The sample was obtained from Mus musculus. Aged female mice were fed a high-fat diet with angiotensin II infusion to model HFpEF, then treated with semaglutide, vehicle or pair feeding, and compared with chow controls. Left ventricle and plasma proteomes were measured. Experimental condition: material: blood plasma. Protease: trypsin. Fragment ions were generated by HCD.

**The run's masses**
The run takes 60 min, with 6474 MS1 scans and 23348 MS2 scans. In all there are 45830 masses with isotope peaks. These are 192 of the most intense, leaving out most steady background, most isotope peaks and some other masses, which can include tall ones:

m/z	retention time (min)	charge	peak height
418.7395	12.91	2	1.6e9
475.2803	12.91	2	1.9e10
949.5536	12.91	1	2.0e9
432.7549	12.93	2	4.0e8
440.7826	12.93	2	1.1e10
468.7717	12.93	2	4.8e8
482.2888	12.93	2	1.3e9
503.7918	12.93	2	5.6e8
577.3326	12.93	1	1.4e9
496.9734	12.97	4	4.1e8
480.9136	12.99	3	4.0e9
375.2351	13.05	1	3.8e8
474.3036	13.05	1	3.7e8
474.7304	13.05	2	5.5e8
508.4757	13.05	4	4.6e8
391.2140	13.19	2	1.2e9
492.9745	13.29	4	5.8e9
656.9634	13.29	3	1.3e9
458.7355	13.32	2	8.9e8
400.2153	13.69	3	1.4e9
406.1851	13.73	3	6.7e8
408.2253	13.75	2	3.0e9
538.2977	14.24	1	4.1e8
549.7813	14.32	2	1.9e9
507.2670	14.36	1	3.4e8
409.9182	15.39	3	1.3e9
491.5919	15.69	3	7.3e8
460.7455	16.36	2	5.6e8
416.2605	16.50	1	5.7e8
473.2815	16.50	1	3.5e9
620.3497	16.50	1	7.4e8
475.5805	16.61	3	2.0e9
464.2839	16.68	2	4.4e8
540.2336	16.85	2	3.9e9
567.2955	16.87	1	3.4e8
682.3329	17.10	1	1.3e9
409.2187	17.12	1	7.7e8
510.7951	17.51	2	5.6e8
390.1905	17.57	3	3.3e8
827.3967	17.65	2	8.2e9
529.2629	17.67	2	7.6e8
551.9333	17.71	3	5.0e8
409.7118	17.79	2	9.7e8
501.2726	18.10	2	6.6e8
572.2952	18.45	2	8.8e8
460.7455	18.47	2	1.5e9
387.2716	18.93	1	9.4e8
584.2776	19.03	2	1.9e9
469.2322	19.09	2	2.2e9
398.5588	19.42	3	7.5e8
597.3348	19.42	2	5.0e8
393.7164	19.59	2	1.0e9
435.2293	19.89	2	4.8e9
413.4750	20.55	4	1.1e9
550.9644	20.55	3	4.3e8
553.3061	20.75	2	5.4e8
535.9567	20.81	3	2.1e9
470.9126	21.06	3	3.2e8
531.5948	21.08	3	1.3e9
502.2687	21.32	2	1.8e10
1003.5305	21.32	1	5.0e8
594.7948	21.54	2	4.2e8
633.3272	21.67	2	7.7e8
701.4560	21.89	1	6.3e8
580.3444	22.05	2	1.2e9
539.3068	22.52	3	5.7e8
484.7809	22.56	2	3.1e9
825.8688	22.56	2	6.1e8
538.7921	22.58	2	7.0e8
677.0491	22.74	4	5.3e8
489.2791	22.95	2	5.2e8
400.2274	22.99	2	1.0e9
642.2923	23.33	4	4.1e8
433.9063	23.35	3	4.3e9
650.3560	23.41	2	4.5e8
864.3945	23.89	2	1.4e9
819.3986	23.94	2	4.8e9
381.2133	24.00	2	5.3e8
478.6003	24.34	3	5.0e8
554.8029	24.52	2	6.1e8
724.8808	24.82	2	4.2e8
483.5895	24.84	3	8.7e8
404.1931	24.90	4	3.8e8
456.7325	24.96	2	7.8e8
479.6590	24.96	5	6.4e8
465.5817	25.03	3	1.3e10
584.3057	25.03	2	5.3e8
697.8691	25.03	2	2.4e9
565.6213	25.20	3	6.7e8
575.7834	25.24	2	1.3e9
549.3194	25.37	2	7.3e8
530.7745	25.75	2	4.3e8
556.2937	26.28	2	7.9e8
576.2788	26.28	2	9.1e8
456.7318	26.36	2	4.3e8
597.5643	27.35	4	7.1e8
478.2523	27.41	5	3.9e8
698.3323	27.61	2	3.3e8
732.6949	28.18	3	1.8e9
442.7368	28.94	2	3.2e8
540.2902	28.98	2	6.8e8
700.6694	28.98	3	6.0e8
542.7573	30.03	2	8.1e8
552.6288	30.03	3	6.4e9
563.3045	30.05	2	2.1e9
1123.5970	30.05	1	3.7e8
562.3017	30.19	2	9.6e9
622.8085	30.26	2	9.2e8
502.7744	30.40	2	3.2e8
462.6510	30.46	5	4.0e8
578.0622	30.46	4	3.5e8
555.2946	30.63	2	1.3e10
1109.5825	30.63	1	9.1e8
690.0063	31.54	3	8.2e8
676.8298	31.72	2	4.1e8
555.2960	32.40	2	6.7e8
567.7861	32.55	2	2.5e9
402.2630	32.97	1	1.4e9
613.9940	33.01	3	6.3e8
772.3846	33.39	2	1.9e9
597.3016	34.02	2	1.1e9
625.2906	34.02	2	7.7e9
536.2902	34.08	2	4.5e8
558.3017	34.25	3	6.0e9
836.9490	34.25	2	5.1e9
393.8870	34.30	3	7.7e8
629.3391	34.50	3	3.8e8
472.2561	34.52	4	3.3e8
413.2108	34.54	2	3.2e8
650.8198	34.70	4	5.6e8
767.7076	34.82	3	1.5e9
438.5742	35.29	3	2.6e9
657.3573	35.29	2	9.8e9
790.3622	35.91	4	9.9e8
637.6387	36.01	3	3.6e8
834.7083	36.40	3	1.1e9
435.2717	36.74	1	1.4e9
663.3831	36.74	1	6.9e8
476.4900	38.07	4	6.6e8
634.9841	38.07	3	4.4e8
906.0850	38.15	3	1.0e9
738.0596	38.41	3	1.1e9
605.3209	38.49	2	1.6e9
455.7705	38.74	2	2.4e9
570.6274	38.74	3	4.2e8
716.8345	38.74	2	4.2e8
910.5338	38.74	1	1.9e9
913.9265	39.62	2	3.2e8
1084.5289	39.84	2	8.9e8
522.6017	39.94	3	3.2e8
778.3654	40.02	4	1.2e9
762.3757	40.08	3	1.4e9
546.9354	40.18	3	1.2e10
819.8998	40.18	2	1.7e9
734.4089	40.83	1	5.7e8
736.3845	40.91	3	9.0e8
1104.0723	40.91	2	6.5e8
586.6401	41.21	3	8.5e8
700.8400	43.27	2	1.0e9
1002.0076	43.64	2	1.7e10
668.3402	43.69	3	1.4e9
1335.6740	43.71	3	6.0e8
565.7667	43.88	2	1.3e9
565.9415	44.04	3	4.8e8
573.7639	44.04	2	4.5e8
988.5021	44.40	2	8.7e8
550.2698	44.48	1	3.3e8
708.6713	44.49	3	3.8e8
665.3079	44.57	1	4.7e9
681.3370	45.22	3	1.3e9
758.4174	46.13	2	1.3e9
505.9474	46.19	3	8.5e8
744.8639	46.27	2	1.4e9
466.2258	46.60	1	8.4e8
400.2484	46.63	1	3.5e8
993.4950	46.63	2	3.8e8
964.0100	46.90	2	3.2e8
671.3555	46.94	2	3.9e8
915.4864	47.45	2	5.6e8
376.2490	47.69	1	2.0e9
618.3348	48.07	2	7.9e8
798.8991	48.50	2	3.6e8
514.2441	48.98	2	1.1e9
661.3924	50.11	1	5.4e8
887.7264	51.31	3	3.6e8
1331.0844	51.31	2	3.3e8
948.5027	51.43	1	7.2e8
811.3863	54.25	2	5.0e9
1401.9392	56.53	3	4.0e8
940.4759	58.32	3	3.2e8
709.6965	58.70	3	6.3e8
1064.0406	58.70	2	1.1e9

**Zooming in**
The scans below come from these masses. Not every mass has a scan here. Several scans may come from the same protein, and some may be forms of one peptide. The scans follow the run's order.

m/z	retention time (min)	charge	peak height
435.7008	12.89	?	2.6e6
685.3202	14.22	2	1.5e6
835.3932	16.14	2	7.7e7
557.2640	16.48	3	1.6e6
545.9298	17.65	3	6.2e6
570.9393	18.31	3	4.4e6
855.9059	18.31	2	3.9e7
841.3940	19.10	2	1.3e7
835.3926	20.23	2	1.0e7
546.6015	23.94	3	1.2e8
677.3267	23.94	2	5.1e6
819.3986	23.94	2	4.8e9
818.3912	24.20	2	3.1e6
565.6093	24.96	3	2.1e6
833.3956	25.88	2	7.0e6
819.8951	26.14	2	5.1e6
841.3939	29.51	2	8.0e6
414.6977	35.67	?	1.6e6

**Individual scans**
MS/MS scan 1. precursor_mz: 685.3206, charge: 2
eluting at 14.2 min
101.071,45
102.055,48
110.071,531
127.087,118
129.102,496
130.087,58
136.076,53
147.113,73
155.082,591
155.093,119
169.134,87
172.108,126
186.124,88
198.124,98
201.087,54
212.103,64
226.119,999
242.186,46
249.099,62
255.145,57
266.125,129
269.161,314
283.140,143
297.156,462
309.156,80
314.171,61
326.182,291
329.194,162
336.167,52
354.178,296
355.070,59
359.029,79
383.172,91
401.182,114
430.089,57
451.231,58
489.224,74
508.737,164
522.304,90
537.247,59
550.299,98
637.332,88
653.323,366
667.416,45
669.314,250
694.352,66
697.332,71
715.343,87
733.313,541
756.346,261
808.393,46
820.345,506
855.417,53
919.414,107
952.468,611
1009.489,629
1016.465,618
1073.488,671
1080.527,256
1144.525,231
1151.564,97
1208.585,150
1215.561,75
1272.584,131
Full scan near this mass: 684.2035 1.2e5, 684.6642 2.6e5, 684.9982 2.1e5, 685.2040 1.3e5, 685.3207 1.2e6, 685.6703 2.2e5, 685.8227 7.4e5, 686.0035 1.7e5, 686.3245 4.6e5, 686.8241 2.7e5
Interpretation: PGAAGPVSPM(ox)C(cam)PGR (confidence 90%); alternatively PGAAGPVSP(ox)MC(cam)PGR (confidence 10%)
Positional isomers that this scan does not fully resolve.
From: Alpha-2-HS-glycoprotein (Ahsg, P29699)
Annotated peaks (first sequence): 329.194 y3; 489.224 y4; 733.313 y6; 820.345 y7; 919.414 y8; 1016.465 y9; 508.737 y9++; 1073.488 y10; 537.247 y10++; 1144.525 y11; 1215.561 y12; 1272.584 y13; 155.082 b2; 226.119 b3; 297.156 b4; 354.178 b5; 451.231 b6; 550.299 b7; 637.332 b8; 669.314 y6-CH4SO; 756.346 y7-CH4SO; 855.417 y8-CH4SO; 952.468 y9-CH4SO; 1009.489 y10-CH4SO; 1080.527 y11-CH4SO; 1151.564 y12-CH4SO; 1208.585 y13-CH4SO; 336.167 b5-H2O; 127.087 a2; 198.124 a3; 269.161 a4; 326.182 a5; 522.304 a7; 653.323 p-CH4SO++

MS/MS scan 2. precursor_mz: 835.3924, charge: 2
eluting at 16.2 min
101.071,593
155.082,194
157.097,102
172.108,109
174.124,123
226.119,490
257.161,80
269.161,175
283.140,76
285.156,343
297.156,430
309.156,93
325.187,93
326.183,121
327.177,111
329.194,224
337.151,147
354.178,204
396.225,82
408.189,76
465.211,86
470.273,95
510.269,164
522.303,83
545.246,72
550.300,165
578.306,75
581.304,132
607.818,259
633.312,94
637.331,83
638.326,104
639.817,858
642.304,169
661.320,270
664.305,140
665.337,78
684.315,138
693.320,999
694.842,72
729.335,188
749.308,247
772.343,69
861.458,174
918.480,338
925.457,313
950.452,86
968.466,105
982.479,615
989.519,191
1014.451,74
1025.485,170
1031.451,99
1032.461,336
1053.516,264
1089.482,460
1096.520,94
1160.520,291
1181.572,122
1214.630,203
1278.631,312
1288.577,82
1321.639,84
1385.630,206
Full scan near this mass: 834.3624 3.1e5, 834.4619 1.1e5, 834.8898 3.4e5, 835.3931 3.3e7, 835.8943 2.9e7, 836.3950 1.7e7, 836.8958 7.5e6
Interpretation: VGQPGAAGPVSPM(diox)C(cam)PGR (confidence 90%)
From: Alpha-2-HS-glycoprotein (Ahsg, P29699)
Annotated peaks: 329.194 y3; 749.308 y6; 1032.461 y9; 1089.482 y10; 545.246 y10++; 1160.520 y11; 1288.577 y13; 1385.630 y14; 693.320 y14++; 157.097 b2; 285.156 b3; 510.269 b6; 581.304 b7; 638.326 b8; 1181.572 b13; 1014.451 y9-H2O; 684.315 y14-H2O++; 257.161 a3; 226.119 internal-PGA; 283.140 internal-GQP; 297.156 internal-PGAA; 325.187 internal-AGPV; 354.178 internal-QPGA; 101.071 Q immonium

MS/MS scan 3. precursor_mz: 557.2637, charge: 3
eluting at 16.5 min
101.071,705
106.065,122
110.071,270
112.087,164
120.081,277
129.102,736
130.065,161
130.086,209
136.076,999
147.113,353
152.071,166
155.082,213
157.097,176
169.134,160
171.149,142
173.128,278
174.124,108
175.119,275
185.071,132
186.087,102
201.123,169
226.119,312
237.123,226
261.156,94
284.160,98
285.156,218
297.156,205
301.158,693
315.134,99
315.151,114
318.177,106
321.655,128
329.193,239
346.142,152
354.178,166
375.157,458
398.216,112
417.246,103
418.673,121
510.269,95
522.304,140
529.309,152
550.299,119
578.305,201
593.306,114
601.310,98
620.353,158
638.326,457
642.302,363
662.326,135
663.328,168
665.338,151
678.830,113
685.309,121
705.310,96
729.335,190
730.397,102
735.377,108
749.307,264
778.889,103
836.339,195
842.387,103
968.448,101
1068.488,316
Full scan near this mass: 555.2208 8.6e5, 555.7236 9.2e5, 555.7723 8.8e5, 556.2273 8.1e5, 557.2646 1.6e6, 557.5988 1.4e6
The same neutral mass as scan 2, at another charge and at about the same time. Shared peaks include scan 2's b2, b3, b6, b8, y3 and y6.
Interpretation: VGQPGAAGPVSPM(diox)C(cam)PGR (confidence 90%)
From: Alpha-2-HS-glycoprotein (Ahsg, P29699)
Annotated peaks: 175.119 y1; 329.193 y3; 749.307 y6; 375.157 y6++; 836.339 y7; 418.673 y7++; 157.097 b2; 285.156 b3; 510.269 b6; 638.326 b8; 735.377 b9; 129.102 a2; 226.119 internal-PGA; 284.160 internal-PVS; 297.156 internal-PGAA; 354.178 internal-QPGA; 101.071 Q immonium; 112.087 R-NH3 immonium

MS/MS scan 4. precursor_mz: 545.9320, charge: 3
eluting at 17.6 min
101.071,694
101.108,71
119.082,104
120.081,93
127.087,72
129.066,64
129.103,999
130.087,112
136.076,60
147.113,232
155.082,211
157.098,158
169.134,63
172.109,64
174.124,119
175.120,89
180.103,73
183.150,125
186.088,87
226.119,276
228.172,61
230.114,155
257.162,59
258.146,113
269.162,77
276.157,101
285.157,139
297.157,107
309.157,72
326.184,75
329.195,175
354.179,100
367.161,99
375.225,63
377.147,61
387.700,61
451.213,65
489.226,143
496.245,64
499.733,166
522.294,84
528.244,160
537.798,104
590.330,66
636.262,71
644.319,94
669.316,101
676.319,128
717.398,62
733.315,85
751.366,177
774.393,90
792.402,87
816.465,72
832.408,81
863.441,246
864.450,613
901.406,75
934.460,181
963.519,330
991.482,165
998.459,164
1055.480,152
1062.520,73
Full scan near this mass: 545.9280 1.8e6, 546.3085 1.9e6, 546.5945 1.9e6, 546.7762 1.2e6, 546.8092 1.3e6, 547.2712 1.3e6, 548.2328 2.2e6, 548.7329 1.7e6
Against scan 1, the neutral mass is about 266.15 Da heavier. Recurring here: scan 1's y3, y4 and y6.
Interpretation: VGQPGAAGPVS(-h2o)PM(ox)C(cam)PGR (confidence 85%)
From: Alpha-2-HS-glycoprotein (Ahsg, P29699)
Annotated peaks: 175.120 y1; 329.195 y3; 489.226 y4; 636.262 y5; 733.315 y6; 367.161 y6++; 901.406 y8; 998.459 y9; 499.733 y9++; 1055.480 y10; 528.244 y10++; 676.319 y14++; 451.213 y14+++; 157.098 b2; 285.157 b3; 669.316 y6-CH4SO; 934.460 y9-CH4SO; 991.482 y10-CH4SO; 496.245 y10-CH4SO++; 1062.520 y11-CH4SO; 644.319 y14-CH4SO++; 129.103 a2; 257.162 a3; 226.119 internal-PGA; 297.157 internal-PGAA; 354.179 internal-QPGA; 101.071 Q immonium

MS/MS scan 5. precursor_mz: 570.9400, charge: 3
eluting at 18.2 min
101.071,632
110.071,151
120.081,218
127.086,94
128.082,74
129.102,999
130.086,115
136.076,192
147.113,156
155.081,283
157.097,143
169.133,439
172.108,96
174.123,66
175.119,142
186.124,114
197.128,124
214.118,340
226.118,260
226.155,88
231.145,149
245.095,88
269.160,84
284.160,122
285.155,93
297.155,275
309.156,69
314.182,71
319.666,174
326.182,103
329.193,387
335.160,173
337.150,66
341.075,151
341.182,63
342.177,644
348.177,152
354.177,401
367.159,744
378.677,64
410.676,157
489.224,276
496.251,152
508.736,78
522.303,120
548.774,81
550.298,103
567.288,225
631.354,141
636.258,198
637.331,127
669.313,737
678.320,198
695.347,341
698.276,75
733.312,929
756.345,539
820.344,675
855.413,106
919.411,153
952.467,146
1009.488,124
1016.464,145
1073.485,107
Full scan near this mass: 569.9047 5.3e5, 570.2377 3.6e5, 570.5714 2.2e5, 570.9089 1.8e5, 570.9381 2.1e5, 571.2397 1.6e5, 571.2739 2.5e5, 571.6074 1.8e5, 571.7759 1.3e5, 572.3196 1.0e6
Against scan 4, the neutral mass is about 75.02 Da heavier. The peaks in common include that scan's y1, y3, y4, y5, y6 and y6++. Moved by the same mass: scan 4's y9 to 1073.485 (y10 here).
Interpretation: (cam)-VGQPGAAGPVSPM(ox)C(cam)PGR (confidence 85%)
From: Alpha-2-HS-glycoprotein (Ahsg, P29699)
Annotated peaks: 175.119 y1; 329.193 y3; 489.224 y4; 636.258 y5; 733.312 y6; 367.159 y6++; 820.344 y7; 410.676 y7++; 919.411 y8; 1016.464 y9; 508.736 y9++; 1073.485 y10; 157.097 b1; 214.118 b2; 342.177 b3; 496.251 b5; 567.288 b6; 695.347 b8; 669.313 y6-CH4SO; 335.160 y6-CH4SO++; 756.345 y7-CH4SO; 378.677 y7-CH4SO++; 855.413 y8-CH4SO; 952.467 y9-CH4SO; 1009.488 y10-CH4SO; 678.320 b8-NH3; 129.102 a1; 186.124 a2; 314.182 a3; 127.086 internal-PG-CO; 155.081 internal-PG; 169.133 internal-PV-CO; 197.128 internal-PV; 226.118 internal-QP; 245.095 internal-PM(ox); 284.160 internal-PVS; 297.155 internal-PGAA; 341.182 internal-GPVS; 354.177 internal-QPGA; 101.071 Q immonium

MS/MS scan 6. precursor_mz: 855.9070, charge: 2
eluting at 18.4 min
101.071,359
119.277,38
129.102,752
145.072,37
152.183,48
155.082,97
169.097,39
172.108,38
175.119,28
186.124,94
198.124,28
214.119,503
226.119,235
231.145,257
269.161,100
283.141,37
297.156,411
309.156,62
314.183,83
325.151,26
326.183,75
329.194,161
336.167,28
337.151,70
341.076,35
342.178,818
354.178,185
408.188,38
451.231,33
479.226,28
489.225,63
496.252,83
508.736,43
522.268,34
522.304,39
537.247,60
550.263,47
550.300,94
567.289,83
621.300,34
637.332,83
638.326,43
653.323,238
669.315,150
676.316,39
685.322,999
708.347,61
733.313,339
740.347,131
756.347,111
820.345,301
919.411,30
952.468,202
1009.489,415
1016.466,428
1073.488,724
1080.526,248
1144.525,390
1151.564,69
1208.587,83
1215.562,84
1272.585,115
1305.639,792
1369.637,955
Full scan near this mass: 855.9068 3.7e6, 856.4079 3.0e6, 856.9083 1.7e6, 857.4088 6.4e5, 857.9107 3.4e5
Interpretation: (cam)-VGQPGAAGPVSPM(ox)C(cam)PGR (confidence 45%)
From: Alpha-2-HS-glycoprotein (Ahsg, P29699), if the peptide is right
Annotated peaks: 175.119 y1; 329.194 y3; 489.225 y4; 733.313 y6; 820.345 y7; 919.411 y8; 1016.466 y9; 508.736 y9++; 1073.488 y10; 537.247 y10++; 1144.525 y11; 1215.562 y12; 1272.585 y13; 1369.637 y14; 685.322 y14++; 214.119 b2; 342.178 b3; 496.252 b5; 567.289 b6; 638.326 b7; 669.315 y6-CH4SO; 756.347 y7-CH4SO; 952.468 y9-CH4SO; 1009.489 y10-CH4SO; 1080.526 y11-CH4SO; 1151.564 y12-CH4SO; 1208.587 y13-CH4SO; 1305.639 y14-CH4SO; 653.323 y14-CH4SO++; 676.316 y14-H2O++; 740.347 y15-H2O++; 325.151 b3-NH3; 479.226 b5-NH3; 550.263 b6-NH3; 621.300 b7-NH3; 129.102 a1; 186.124 a2; 314.183 a3; 155.082 internal-PG; 198.124 internal-QP-CO; 226.119 internal-QP; 283.141 internal-GQP; 297.156 internal-PGAA; 354.178 internal-QPGA; 451.231 internal-PGAAGP; 101.071 Q immonium

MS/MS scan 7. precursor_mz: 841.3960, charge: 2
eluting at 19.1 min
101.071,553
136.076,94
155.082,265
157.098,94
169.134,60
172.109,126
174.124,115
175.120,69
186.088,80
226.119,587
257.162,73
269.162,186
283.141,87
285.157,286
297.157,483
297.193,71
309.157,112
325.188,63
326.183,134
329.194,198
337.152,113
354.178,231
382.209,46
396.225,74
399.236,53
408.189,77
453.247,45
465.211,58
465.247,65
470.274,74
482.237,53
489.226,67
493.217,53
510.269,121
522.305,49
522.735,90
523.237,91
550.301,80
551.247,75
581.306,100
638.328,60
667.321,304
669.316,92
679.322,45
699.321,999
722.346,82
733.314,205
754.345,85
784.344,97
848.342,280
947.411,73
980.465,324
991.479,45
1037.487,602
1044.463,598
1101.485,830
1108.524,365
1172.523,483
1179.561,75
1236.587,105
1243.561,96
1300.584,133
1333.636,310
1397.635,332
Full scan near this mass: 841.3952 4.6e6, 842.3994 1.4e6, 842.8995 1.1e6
Relative to scan 5, the neutral mass is about 29.02 Da lighter. Recurring here: that scan's y1, y3, y4 and y6. Moved by the same mass: that scan's y10 to 1044.463 (y9 here).
Interpretation: VGQPGAAGPVS(fo)PM(ox)C(cam)PGR (confidence 80%); alternatively VGQPGAAGPVS(fo)P(ox)MC(cam)PGR (confidence 10%)
Positional isomers that this scan does not fully resolve.
From: Alpha-2-HS-glycoprotein (Ahsg, P29699)
Annotated peaks (first sequence): 175.120 y1; 329.194 y3; 489.226 y4; 733.314 y6; 848.342 y7; 947.411 y8; 1044.463 y9; 522.735 y9++; 1101.485 y10; 551.247 y10++; 1172.523 y11; 1243.561 y12; 1300.584 y13; 1397.635 y14; 699.321 y14++; 157.098 b2; 285.157 b3; 382.209 b4; 510.269 b6; 581.306 b7; 638.328 b8; 669.316 y6-CH4SO; 784.344 y7-CH4SO; 980.465 y9-CH4SO; 1037.487 y10-CH4SO; 1108.524 y11-CH4SO; 1179.561 y12-CH4SO; 1236.587 y13-CH4SO; 1333.636 y14-CH4SO; 667.321 y14-CH4SO++; 754.345 y15-H2O++; 257.162 a3; 155.082 internal-PG; 186.088 internal-GQ; 226.119 internal-QP; 283.141 internal-GQP; 297.157 internal-PGAA; 325.188 internal-AGPV; 354.178 internal-QPGA; 101.071 Q immonium; 523.237 y9++ iso1

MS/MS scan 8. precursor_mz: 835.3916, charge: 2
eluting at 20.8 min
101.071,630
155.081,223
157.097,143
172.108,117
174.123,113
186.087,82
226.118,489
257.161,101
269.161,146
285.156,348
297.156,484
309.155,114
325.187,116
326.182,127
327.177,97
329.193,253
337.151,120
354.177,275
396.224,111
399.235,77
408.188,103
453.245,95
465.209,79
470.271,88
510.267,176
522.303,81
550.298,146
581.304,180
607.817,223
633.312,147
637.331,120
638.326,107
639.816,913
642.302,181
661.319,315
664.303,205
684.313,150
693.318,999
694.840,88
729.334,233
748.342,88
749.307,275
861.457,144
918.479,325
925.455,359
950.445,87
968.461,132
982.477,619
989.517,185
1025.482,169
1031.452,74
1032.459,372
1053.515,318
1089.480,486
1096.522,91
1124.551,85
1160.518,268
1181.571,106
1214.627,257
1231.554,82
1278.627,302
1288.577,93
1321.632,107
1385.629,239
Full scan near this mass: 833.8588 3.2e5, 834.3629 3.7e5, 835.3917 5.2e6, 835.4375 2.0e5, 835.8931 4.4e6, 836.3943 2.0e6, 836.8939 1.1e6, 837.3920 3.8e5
Same neutral mass as scan 3, in a different charge state, but 4 min later. Recurring here: scan 3's b2, b3, b6, b8, y3 and y6.
Interpretation: VGQPGAAGPVSPM(diox)C(cam)PGR (confidence 90%)
From: Alpha-2-HS-glycoprotein (Ahsg, P29699)
Annotated peaks: 329.193 y3; 749.307 y6; 1032.459 y9; 1089.480 y10; 1160.518 y11; 1231.554 y12; 1288.577 y13; 1385.629 y14; 693.318 y14++; 157.097 b2; 285.156 b3; 510.267 b6; 581.304 b7; 638.326 b8; 1181.571 b13; 684.313 y14-H2O++; 748.342 y15-H2O++; 257.161 a3; 226.118 internal-PGA; 297.156 internal-PGAA; 325.187 internal-AGPV; 354.177 internal-QPGA; 101.071 Q immonium

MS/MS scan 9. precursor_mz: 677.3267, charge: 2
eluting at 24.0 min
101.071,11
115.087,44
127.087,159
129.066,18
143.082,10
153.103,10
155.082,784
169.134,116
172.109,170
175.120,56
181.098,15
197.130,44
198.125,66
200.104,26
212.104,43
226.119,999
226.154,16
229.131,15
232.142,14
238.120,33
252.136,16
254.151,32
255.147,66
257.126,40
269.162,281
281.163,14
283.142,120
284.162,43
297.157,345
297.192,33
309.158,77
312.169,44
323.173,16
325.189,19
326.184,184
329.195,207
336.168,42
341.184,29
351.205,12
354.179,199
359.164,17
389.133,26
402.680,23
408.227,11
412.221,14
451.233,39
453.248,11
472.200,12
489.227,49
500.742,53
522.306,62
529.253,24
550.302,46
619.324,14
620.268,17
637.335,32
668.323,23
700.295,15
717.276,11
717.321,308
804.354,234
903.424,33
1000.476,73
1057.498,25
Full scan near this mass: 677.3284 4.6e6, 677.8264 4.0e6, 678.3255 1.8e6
Compared with scan 1, the neutral mass is about 15.99 Da lighter. The peaks in common include scan 1's b3, b4, b5, b6, b7, b8, y3 and y4. Shifted by that mass, divided by the ion's charge: scan 1's y6 to 717.321, y7 to 804.354, y8 to 903.424, y9 to 1000.476, y9++ to 500.742.
Interpretation: PGAAGPVSPMC(cam)PGR (confidence 99%)
From: Alpha-2-HS-glycoprotein (Ahsg, P29699)
Annotated peaks: 175.120 y1; 232.142 y2; 329.195 y3; 489.227 y4; 620.268 y5; 717.321 y6; 804.354 y7; 402.680 y7++; 903.424 y8; 1000.476 y9; 500.742 y9++; 1057.498 y10; 529.253 y10++; 155.082 b2; 226.119 b3; 297.157 b4; 354.179 b5; 451.233 b6; 550.302 b7; 637.335 b8; 312.169 y3-NH3; 472.200 y4-NH3; 700.295 y6-NH3; 336.168 b5-H2O; 619.324 b8-H2O; 127.087 a2; 198.125 a3; 269.162 a4; 326.184 a5; 522.306 a7; 668.323 p-H2O++; 101.071 internal-GA-CO; 115.087 internal-AA-CO; 129.066 internal-GA; 143.082 internal-AA; 169.134 internal-PV-CO; 197.130 internal-PV; 200.104 internal-GAA; 254.151 internal-GPV; 257.126 internal-GAAG; 284.162 internal-PVS; 325.189 internal-AGPV; 341.184 internal-GPVS; 389.133 internal-PMC(cam)

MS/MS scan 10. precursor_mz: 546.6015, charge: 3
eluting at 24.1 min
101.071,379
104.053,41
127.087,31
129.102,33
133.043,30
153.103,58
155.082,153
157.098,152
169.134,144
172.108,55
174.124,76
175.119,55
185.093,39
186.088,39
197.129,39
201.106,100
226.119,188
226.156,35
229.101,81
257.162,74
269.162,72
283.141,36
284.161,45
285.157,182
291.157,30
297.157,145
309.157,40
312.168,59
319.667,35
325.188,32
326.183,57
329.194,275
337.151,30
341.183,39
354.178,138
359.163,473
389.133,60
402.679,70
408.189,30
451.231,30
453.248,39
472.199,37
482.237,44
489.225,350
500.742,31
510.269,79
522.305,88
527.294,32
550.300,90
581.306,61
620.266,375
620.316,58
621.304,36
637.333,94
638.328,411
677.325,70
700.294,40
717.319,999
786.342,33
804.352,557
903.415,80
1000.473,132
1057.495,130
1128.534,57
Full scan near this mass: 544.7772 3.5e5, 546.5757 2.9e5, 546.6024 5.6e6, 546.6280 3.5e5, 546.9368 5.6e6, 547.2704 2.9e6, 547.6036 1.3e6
Relative to scan 8, the neutral mass is about 31.99 Da lighter. Recurring here: scan 8's b2, b3, b6, b7, b8 and y3. Shifted by that mass, divided by the ion's charge: scan 8's y6 to 717.319, y9 to 1000.473, y10 to 1057.495, y11 to 1128.534, y14++ to 677.325.
Interpretation: VGQPGAAGPVSPMC(cam)PGR (confidence 99%)
From: Alpha-2-HS-glycoprotein (Ahsg, P29699)
Annotated peaks: 175.119 y1; 329.194 y3; 489.225 y4; 620.266 y5; 717.319 y6; 359.163 y6++; 804.352 y7; 402.679 y7++; 903.415 y8; 1000.473 y9; 500.742 y9++; 1057.495 y10; 1128.534 y11; 677.325 y14++; 157.098 b2; 285.157 b3; 510.269 b6; 581.306 b7; 638.328 b8; 312.168 y3-NH3; 472.199 y4-NH3; 700.294 y6-NH3; 786.342 y7-H2O; 620.316 b8-H2O; 621.304 b8-NH3; 129.102 a2; 257.162 a3; 127.087 internal-PG-CO; 155.082 internal-PG; 169.134 internal-PV-CO; 185.093 internal-SP; 186.088 internal-GQ; 197.129 internal-PV; 201.106 internal-PM-CO; 226.119 internal-QP; 229.101 internal-PM; 283.141 internal-GQP; 284.161 internal-PVS; 297.157 internal-PGAA; 325.188 internal-AGPV; 341.183 internal-GPVS; 354.178 internal-QPGA; 389.133 internal-PMC(cam); 451.231 internal-PGAAGP; 101.071 Q immonium; 104.053 M immonium; 133.043 C(cam) immonium

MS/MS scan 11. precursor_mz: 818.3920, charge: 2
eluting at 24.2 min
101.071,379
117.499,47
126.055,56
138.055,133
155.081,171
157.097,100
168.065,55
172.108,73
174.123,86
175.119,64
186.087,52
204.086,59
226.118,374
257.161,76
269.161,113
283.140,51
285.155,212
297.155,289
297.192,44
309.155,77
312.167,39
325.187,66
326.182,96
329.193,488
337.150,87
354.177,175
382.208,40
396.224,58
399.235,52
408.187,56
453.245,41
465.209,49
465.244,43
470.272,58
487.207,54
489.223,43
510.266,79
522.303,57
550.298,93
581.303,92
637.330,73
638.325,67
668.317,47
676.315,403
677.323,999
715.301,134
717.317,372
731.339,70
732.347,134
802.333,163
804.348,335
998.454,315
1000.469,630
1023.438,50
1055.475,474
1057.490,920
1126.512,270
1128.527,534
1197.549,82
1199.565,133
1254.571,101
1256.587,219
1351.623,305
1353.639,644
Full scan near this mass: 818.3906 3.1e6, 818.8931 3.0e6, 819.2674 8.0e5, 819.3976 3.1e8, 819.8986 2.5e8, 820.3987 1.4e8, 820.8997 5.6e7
Interpretation: VGQPGAAGPVS(-h2o)PM(ox)C(cam)PGR (confidence 35%); alternatively VGQPGAAGP(ox)VS(-h2o)PMC(cam)PGR (confidence 10%); alternatively VGQPGAAGPVS(-h2o)P(ox)MC(cam)PGR (confidence 5%)
Positional isomers that this scan does not fully resolve.
From: Alpha-2-HS-glycoprotein (Ahsg, P29699), if the peptide is right
Annotated peaks (first sequence): 175.119 y1; 329.193 y3; 489.223 y4; 802.333 y7; 998.454 y9; 1055.475 y10; 1126.512 y11; 1197.549 y12; 1254.571 y13; 1351.623 y14; 676.315 y14++; 157.097 b2; 285.155 b3; 382.208 b4; 510.266 b6; 581.303 b7; 638.325 b8; 312.167 y3-NH3; 731.339 y15-H2O++; 257.161 a3; 226.118 internal-PGA; 283.140 internal-GQP; 297.155 internal-PGAA; 325.187 internal-AGPV; 354.177 internal-QPGA; 101.071 Q immonium

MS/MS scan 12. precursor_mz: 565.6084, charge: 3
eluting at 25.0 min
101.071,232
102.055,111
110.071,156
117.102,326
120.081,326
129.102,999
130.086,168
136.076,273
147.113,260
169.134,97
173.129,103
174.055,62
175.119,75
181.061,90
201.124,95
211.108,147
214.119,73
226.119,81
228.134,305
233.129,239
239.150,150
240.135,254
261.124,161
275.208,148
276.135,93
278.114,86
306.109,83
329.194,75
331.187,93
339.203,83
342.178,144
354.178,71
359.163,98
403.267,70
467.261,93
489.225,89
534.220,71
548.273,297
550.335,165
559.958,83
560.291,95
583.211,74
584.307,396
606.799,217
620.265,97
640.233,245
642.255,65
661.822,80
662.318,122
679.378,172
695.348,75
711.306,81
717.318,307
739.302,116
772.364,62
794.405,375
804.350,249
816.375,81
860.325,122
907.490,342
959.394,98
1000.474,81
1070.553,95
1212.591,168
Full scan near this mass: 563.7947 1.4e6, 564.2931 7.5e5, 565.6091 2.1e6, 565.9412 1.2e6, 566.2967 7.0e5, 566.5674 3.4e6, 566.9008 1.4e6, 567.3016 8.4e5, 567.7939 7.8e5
Against scan 10, this peptide measures about 57.02 Da heavier. Shared peaks include scan 10's y1, y3, y4, y5, y6, y6++, y7 and y9. Moved by the same mass: scan 10's b2 to 214.119, b3 to 342.178, b8 to 695.348.
Interpretation: (cam)-VGQPGAAGPVSPMC(cam)PGR (confidence 70%)
From: Alpha-2-HS-glycoprotein (Ahsg, P29699), if the peptide is right
Annotated peaks: 175.119 y1; 329.194 y3; 489.225 y4; 620.265 y5; 717.318 y6; 359.163 y6++; 804.350 y7; 1000.474 y9; 214.119 b2; 342.178 b3; 695.348 b8; 129.102 a1; 226.119 internal-PGA; 354.178 internal-QPGA; 101.071 Q immonium

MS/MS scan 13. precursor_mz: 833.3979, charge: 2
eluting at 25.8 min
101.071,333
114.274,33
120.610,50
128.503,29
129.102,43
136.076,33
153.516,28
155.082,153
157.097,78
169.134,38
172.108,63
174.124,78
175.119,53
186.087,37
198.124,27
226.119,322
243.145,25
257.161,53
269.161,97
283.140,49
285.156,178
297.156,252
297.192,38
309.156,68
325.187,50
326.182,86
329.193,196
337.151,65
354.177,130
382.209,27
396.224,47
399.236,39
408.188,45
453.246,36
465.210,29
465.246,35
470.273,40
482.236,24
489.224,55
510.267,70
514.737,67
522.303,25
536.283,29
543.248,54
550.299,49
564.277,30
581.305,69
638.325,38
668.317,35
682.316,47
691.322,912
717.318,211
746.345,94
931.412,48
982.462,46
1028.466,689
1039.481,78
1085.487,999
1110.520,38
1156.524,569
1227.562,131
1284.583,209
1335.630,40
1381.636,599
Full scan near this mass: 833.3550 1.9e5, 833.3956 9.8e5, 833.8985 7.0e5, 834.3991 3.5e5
Against scan 10, the neutral mass is about 28.00 Da heavier. The peaks in common include scan 10's b3, b6, b7, b8, y1, y3, y4 and y6. Shifted by that mass, divided by the ion's charge: scan 10's y8 to 931.412, y9 to 1028.466, y9++ to 514.737, y10 to 1085.487, y11 to 1156.524.
Interpretation: VGQPGAAGPVS(fo)PMC(cam)PGR (confidence 90%)
From: Alpha-2-HS-glycoprotein (Ahsg, P29699)
Annotated peaks: 175.119 y1; 329.193 y3; 489.224 y4; 717.318 y6; 931.412 y8; 1028.466 y9; 514.737 y9++; 1085.487 y10; 543.248 y10++; 1156.524 y11; 1227.562 y12; 1284.583 y13; 1381.636 y14; 691.322 y14++; 157.097 b2; 285.156 b3; 382.209 b4; 510.267 b6; 581.305 b7; 638.325 b8; 682.316 y14-H2O++; 746.345 y15-H2O++; 564.277 b7-NH3; 129.102 a2; 257.161 a3; 155.082 internal-PG; 186.087 internal-GQ; 198.124 internal-QP-CO; 226.119 internal-QP; 283.140 internal-GQP; 297.156 internal-PGAA; 325.187 internal-AGPV; 354.177 internal-QPGA; 101.071 Q immonium

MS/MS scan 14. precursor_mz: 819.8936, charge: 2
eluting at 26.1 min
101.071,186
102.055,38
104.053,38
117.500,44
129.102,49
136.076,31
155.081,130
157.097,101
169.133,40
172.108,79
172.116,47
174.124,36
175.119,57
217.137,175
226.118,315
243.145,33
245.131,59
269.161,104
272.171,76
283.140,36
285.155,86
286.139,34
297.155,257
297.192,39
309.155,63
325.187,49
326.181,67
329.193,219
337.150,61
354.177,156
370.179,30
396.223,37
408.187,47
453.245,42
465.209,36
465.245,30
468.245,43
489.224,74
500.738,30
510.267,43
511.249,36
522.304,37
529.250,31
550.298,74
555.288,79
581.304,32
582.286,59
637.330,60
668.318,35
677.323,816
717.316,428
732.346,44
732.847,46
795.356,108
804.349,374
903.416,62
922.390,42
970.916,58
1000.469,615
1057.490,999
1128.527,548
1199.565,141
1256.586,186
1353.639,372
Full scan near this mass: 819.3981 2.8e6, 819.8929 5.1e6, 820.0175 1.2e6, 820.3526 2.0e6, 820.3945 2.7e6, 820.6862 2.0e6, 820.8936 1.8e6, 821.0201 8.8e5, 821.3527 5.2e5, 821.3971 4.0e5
Interpretation: VGQPGAAGPVSPMC(cam)PGR with an M+1 precursor (confidence 65%); alternatively VGQ(deam)PGAAGPVSPMC(cam)PGR (confidence 20%)
Either deamidation, or the instrument picked a heavier isotope.
From: Alpha-2-HS-glycoprotein (Ahsg, P29699)
Annotated peaks (first sequence): 175.119 y1; 329.193 y3; 489.224 y4; 717.316 y6; 804.349 y7; 903.416 y8; 1000.469 y9; 500.738 y9++; 1057.490 y10; 529.250 y10++; 1128.527 y11; 1199.565 y12; 1256.586 y13; 1353.639 y14; 677.323 y14++; 157.097 b2; 285.155 b3; 510.267 b6; 581.304 b7; 668.318 y14-H2O++; 732.346 y15-H2O++; 129.102 a2; 155.081 internal-PG; 226.118 internal-QP; 283.140 internal-GQP; 297.155 internal-PGAA; 325.187 internal-AGPV; 354.177 internal-QPGA; 101.071 Q immonium; 104.053 M immonium; 732.847 y15-H2O++ iso1

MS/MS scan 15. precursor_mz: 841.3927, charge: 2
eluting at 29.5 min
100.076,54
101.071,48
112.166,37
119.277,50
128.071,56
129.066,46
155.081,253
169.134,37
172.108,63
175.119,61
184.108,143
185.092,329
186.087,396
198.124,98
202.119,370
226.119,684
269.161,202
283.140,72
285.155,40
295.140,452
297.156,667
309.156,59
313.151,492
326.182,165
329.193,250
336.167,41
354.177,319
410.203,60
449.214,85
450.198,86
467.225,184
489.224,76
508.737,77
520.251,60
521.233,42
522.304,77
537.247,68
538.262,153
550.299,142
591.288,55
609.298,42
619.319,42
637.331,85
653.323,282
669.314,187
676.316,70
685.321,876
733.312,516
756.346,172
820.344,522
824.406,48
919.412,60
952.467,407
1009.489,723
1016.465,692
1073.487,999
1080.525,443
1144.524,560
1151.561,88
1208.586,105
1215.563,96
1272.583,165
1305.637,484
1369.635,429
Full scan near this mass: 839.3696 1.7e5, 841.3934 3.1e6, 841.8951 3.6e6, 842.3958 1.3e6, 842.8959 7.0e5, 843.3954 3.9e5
Against scan 13, this peptide measures about 15.99 Da heavier. The peaks in common include that scan's y1, y3 and y4. Moved by the same mass: scan 13's y6 to 733.312.
Interpretation: (fo)-VGQPGAAGPVSPM(ox)C(cam)PGR (confidence 65%); alternatively (fo)-VGQPGAAGPVSP(ox)MC(cam)PGR (confidence 5%)
Positional isomers that this scan does not fully resolve.
From: Alpha-2-HS-glycoprotein (Ahsg, P29699), if the peptide is right
Annotated peaks (first sequence): 175.119 y1; 329.193 y3; 489.224 y4; 733.312 y6; 820.344 y7; 919.412 y8; 1016.465 y9; 508.737 y9++; 1073.487 y10; 537.247 y10++; 1144.524 y11; 1215.563 y12; 1272.583 y13; 1369.635 y14; 685.321 y14++; 128.071 b1; 185.092 b2; 313.151 b3; 410.203 b4; 467.225 b5; 538.262 b6; 609.298 b7; 669.314 y6-CH4SO; 756.346 y7-CH4SO; 952.467 y9-CH4SO; 1009.489 y10-CH4SO; 1080.525 y11-CH4SO; 1151.561 y12-CH4SO; 1208.586 y13-CH4SO; 1305.637 y14-CH4SO; 653.323 y14-CH4SO++; 676.316 y14-H2O++; 295.140 b3-H2O; 449.214 b5-H2O; 450.198 b5-NH3; 520.251 b6-H2O; 521.233 b6-NH3; 591.288 b7-H2O; 100.076 a1; 285.155 a3; 129.066 internal-GA; 155.081 internal-PG; 186.087 internal-GQ; 198.124 internal-QP-CO; 226.119 internal-QP; 283.140 internal-GQP; 297.156 internal-PGAA; 354.177 internal-QPGA; 101.071 Q immonium

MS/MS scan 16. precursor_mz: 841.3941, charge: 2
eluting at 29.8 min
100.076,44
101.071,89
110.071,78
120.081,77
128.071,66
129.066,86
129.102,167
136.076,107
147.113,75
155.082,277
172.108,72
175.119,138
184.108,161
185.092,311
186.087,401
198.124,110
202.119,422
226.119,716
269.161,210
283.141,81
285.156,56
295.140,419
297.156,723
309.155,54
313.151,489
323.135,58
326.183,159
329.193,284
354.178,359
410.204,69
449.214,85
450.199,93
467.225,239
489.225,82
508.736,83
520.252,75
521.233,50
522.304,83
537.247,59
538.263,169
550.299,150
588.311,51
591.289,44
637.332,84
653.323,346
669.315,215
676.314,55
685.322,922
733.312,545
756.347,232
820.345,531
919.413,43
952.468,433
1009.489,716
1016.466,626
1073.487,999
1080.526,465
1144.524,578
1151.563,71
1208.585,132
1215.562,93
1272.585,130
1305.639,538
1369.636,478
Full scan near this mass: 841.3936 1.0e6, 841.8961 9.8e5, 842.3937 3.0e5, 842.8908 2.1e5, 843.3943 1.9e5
Relative to scan 13, this peptide measures about 15.99 Da heavier. Shared peaks include scan 13's y1, y3 and y4. Moved by the same mass: that scan's y6 to 733.312.
Interpretation: (fo)-VGQPGAAGPVSPM(ox)C(cam)PGR (confidence 70%); alternatively (fo)-VGQPGAAGPVSP(ox)MC(cam)PGR (confidence 5%)
Positional isomers that this scan does not fully resolve.
From: Alpha-2-HS-glycoprotein (Ahsg, P29699), if the peptide is right
Annotated peaks (first sequence): 175.119 y1; 329.193 y3; 489.225 y4; 733.312 y6; 820.345 y7; 919.413 y8; 1016.466 y9; 508.736 y9++; 1073.487 y10; 537.247 y10++; 1144.524 y11; 1215.562 y12; 1272.585 y13; 1369.636 y14; 685.322 y14++; 128.071 b1; 185.092 b2; 313.151 b3; 410.204 b4; 467.225 b5; 538.263 b6; 669.315 y6-CH4SO; 756.347 y7-CH4SO; 952.468 y9-CH4SO; 1009.489 y10-CH4SO; 1080.526 y11-CH4SO; 1151.563 y12-CH4SO; 1208.585 y13-CH4SO; 1305.639 y14-CH4SO; 653.323 y14-CH4SO++; 676.314 y14-H2O++; 295.140 b3-H2O; 449.214 b5-H2O; 450.199 b5-NH3; 520.252 b6-H2O; 521.233 b6-NH3; 591.289 b7-H2O; 100.076 a1; 285.156 a3; 129.066 internal-GA; 155.082 internal-PG; 186.087 internal-GQ; 198.124 internal-QP-CO; 226.119 internal-QP; 283.141 internal-GQP; 297.156 internal-PGAA; 354.178 internal-QPGA; 101.071 Q immonium

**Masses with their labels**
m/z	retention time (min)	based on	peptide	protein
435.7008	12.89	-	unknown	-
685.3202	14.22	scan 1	PGAAGPVSPM(ox)C(cam)PGR (site uncertain)	Ahsg
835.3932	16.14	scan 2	VGQPGAAGPVSPM(diox)C(cam)PGR	Ahsg
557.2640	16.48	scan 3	VGQPGAAGPVSPM(diox)C(cam)PGR	Ahsg
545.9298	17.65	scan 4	VGQPGAAGPVS(-h2o)PM(ox)C(cam)PGR	Ahsg
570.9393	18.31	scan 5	(cam)-VGQPGAAGPVSPM(ox)C(cam)PGR	Ahsg
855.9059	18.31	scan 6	(cam)-VGQPGAAGPVSPM(ox)C(cam)PGR (only a guess)	Ahsg, if the peptide is right
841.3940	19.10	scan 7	VGQPGAAGPVS(fo)PM(ox)C(cam)PGR (site uncertain)	Ahsg
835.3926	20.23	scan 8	VGQPGAAGPVSPM(diox)C(cam)PGR	Ahsg
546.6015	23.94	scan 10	VGQPGAAGPVSPMC(cam)PGR	Ahsg
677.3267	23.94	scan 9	PGAAGPVSPMC(cam)PGR	Ahsg
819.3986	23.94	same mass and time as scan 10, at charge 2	VGQPGAAGPVSPMC(cam)PGR	Ahsg
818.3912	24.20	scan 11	VGQPGAAGPVS(-h2o)PM(ox)C(cam)PGR (only a guess)	Ahsg, if the peptide is right
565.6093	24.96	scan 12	(cam)-VGQPGAAGPVSPMC(cam)PGR (uncertain)	Ahsg, if the peptide is right
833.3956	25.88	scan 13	VGQPGAAGPVS(fo)PMC(cam)PGR	Ahsg
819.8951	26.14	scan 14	VGQPGAAGPVSPMC(cam)PGR with an M+1 precursor (uncertain)	Ahsg
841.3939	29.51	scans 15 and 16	(fo)-VGQPGAAGPVSPM(ox)C(cam)PGR (uncertain)	Ahsg, if the peptide is right
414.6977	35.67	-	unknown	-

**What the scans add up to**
- Scans 1, 2, 3, 4, 5, 7, 8, 9, 10, 13 and 14: 2 peptides of Alpha-2-HS-glycoprotein (Ahsg, P29699). These scans cover residues 323-339 of its 345 residues. Scans 6, 11, 12, 15 and 16 may belong here too.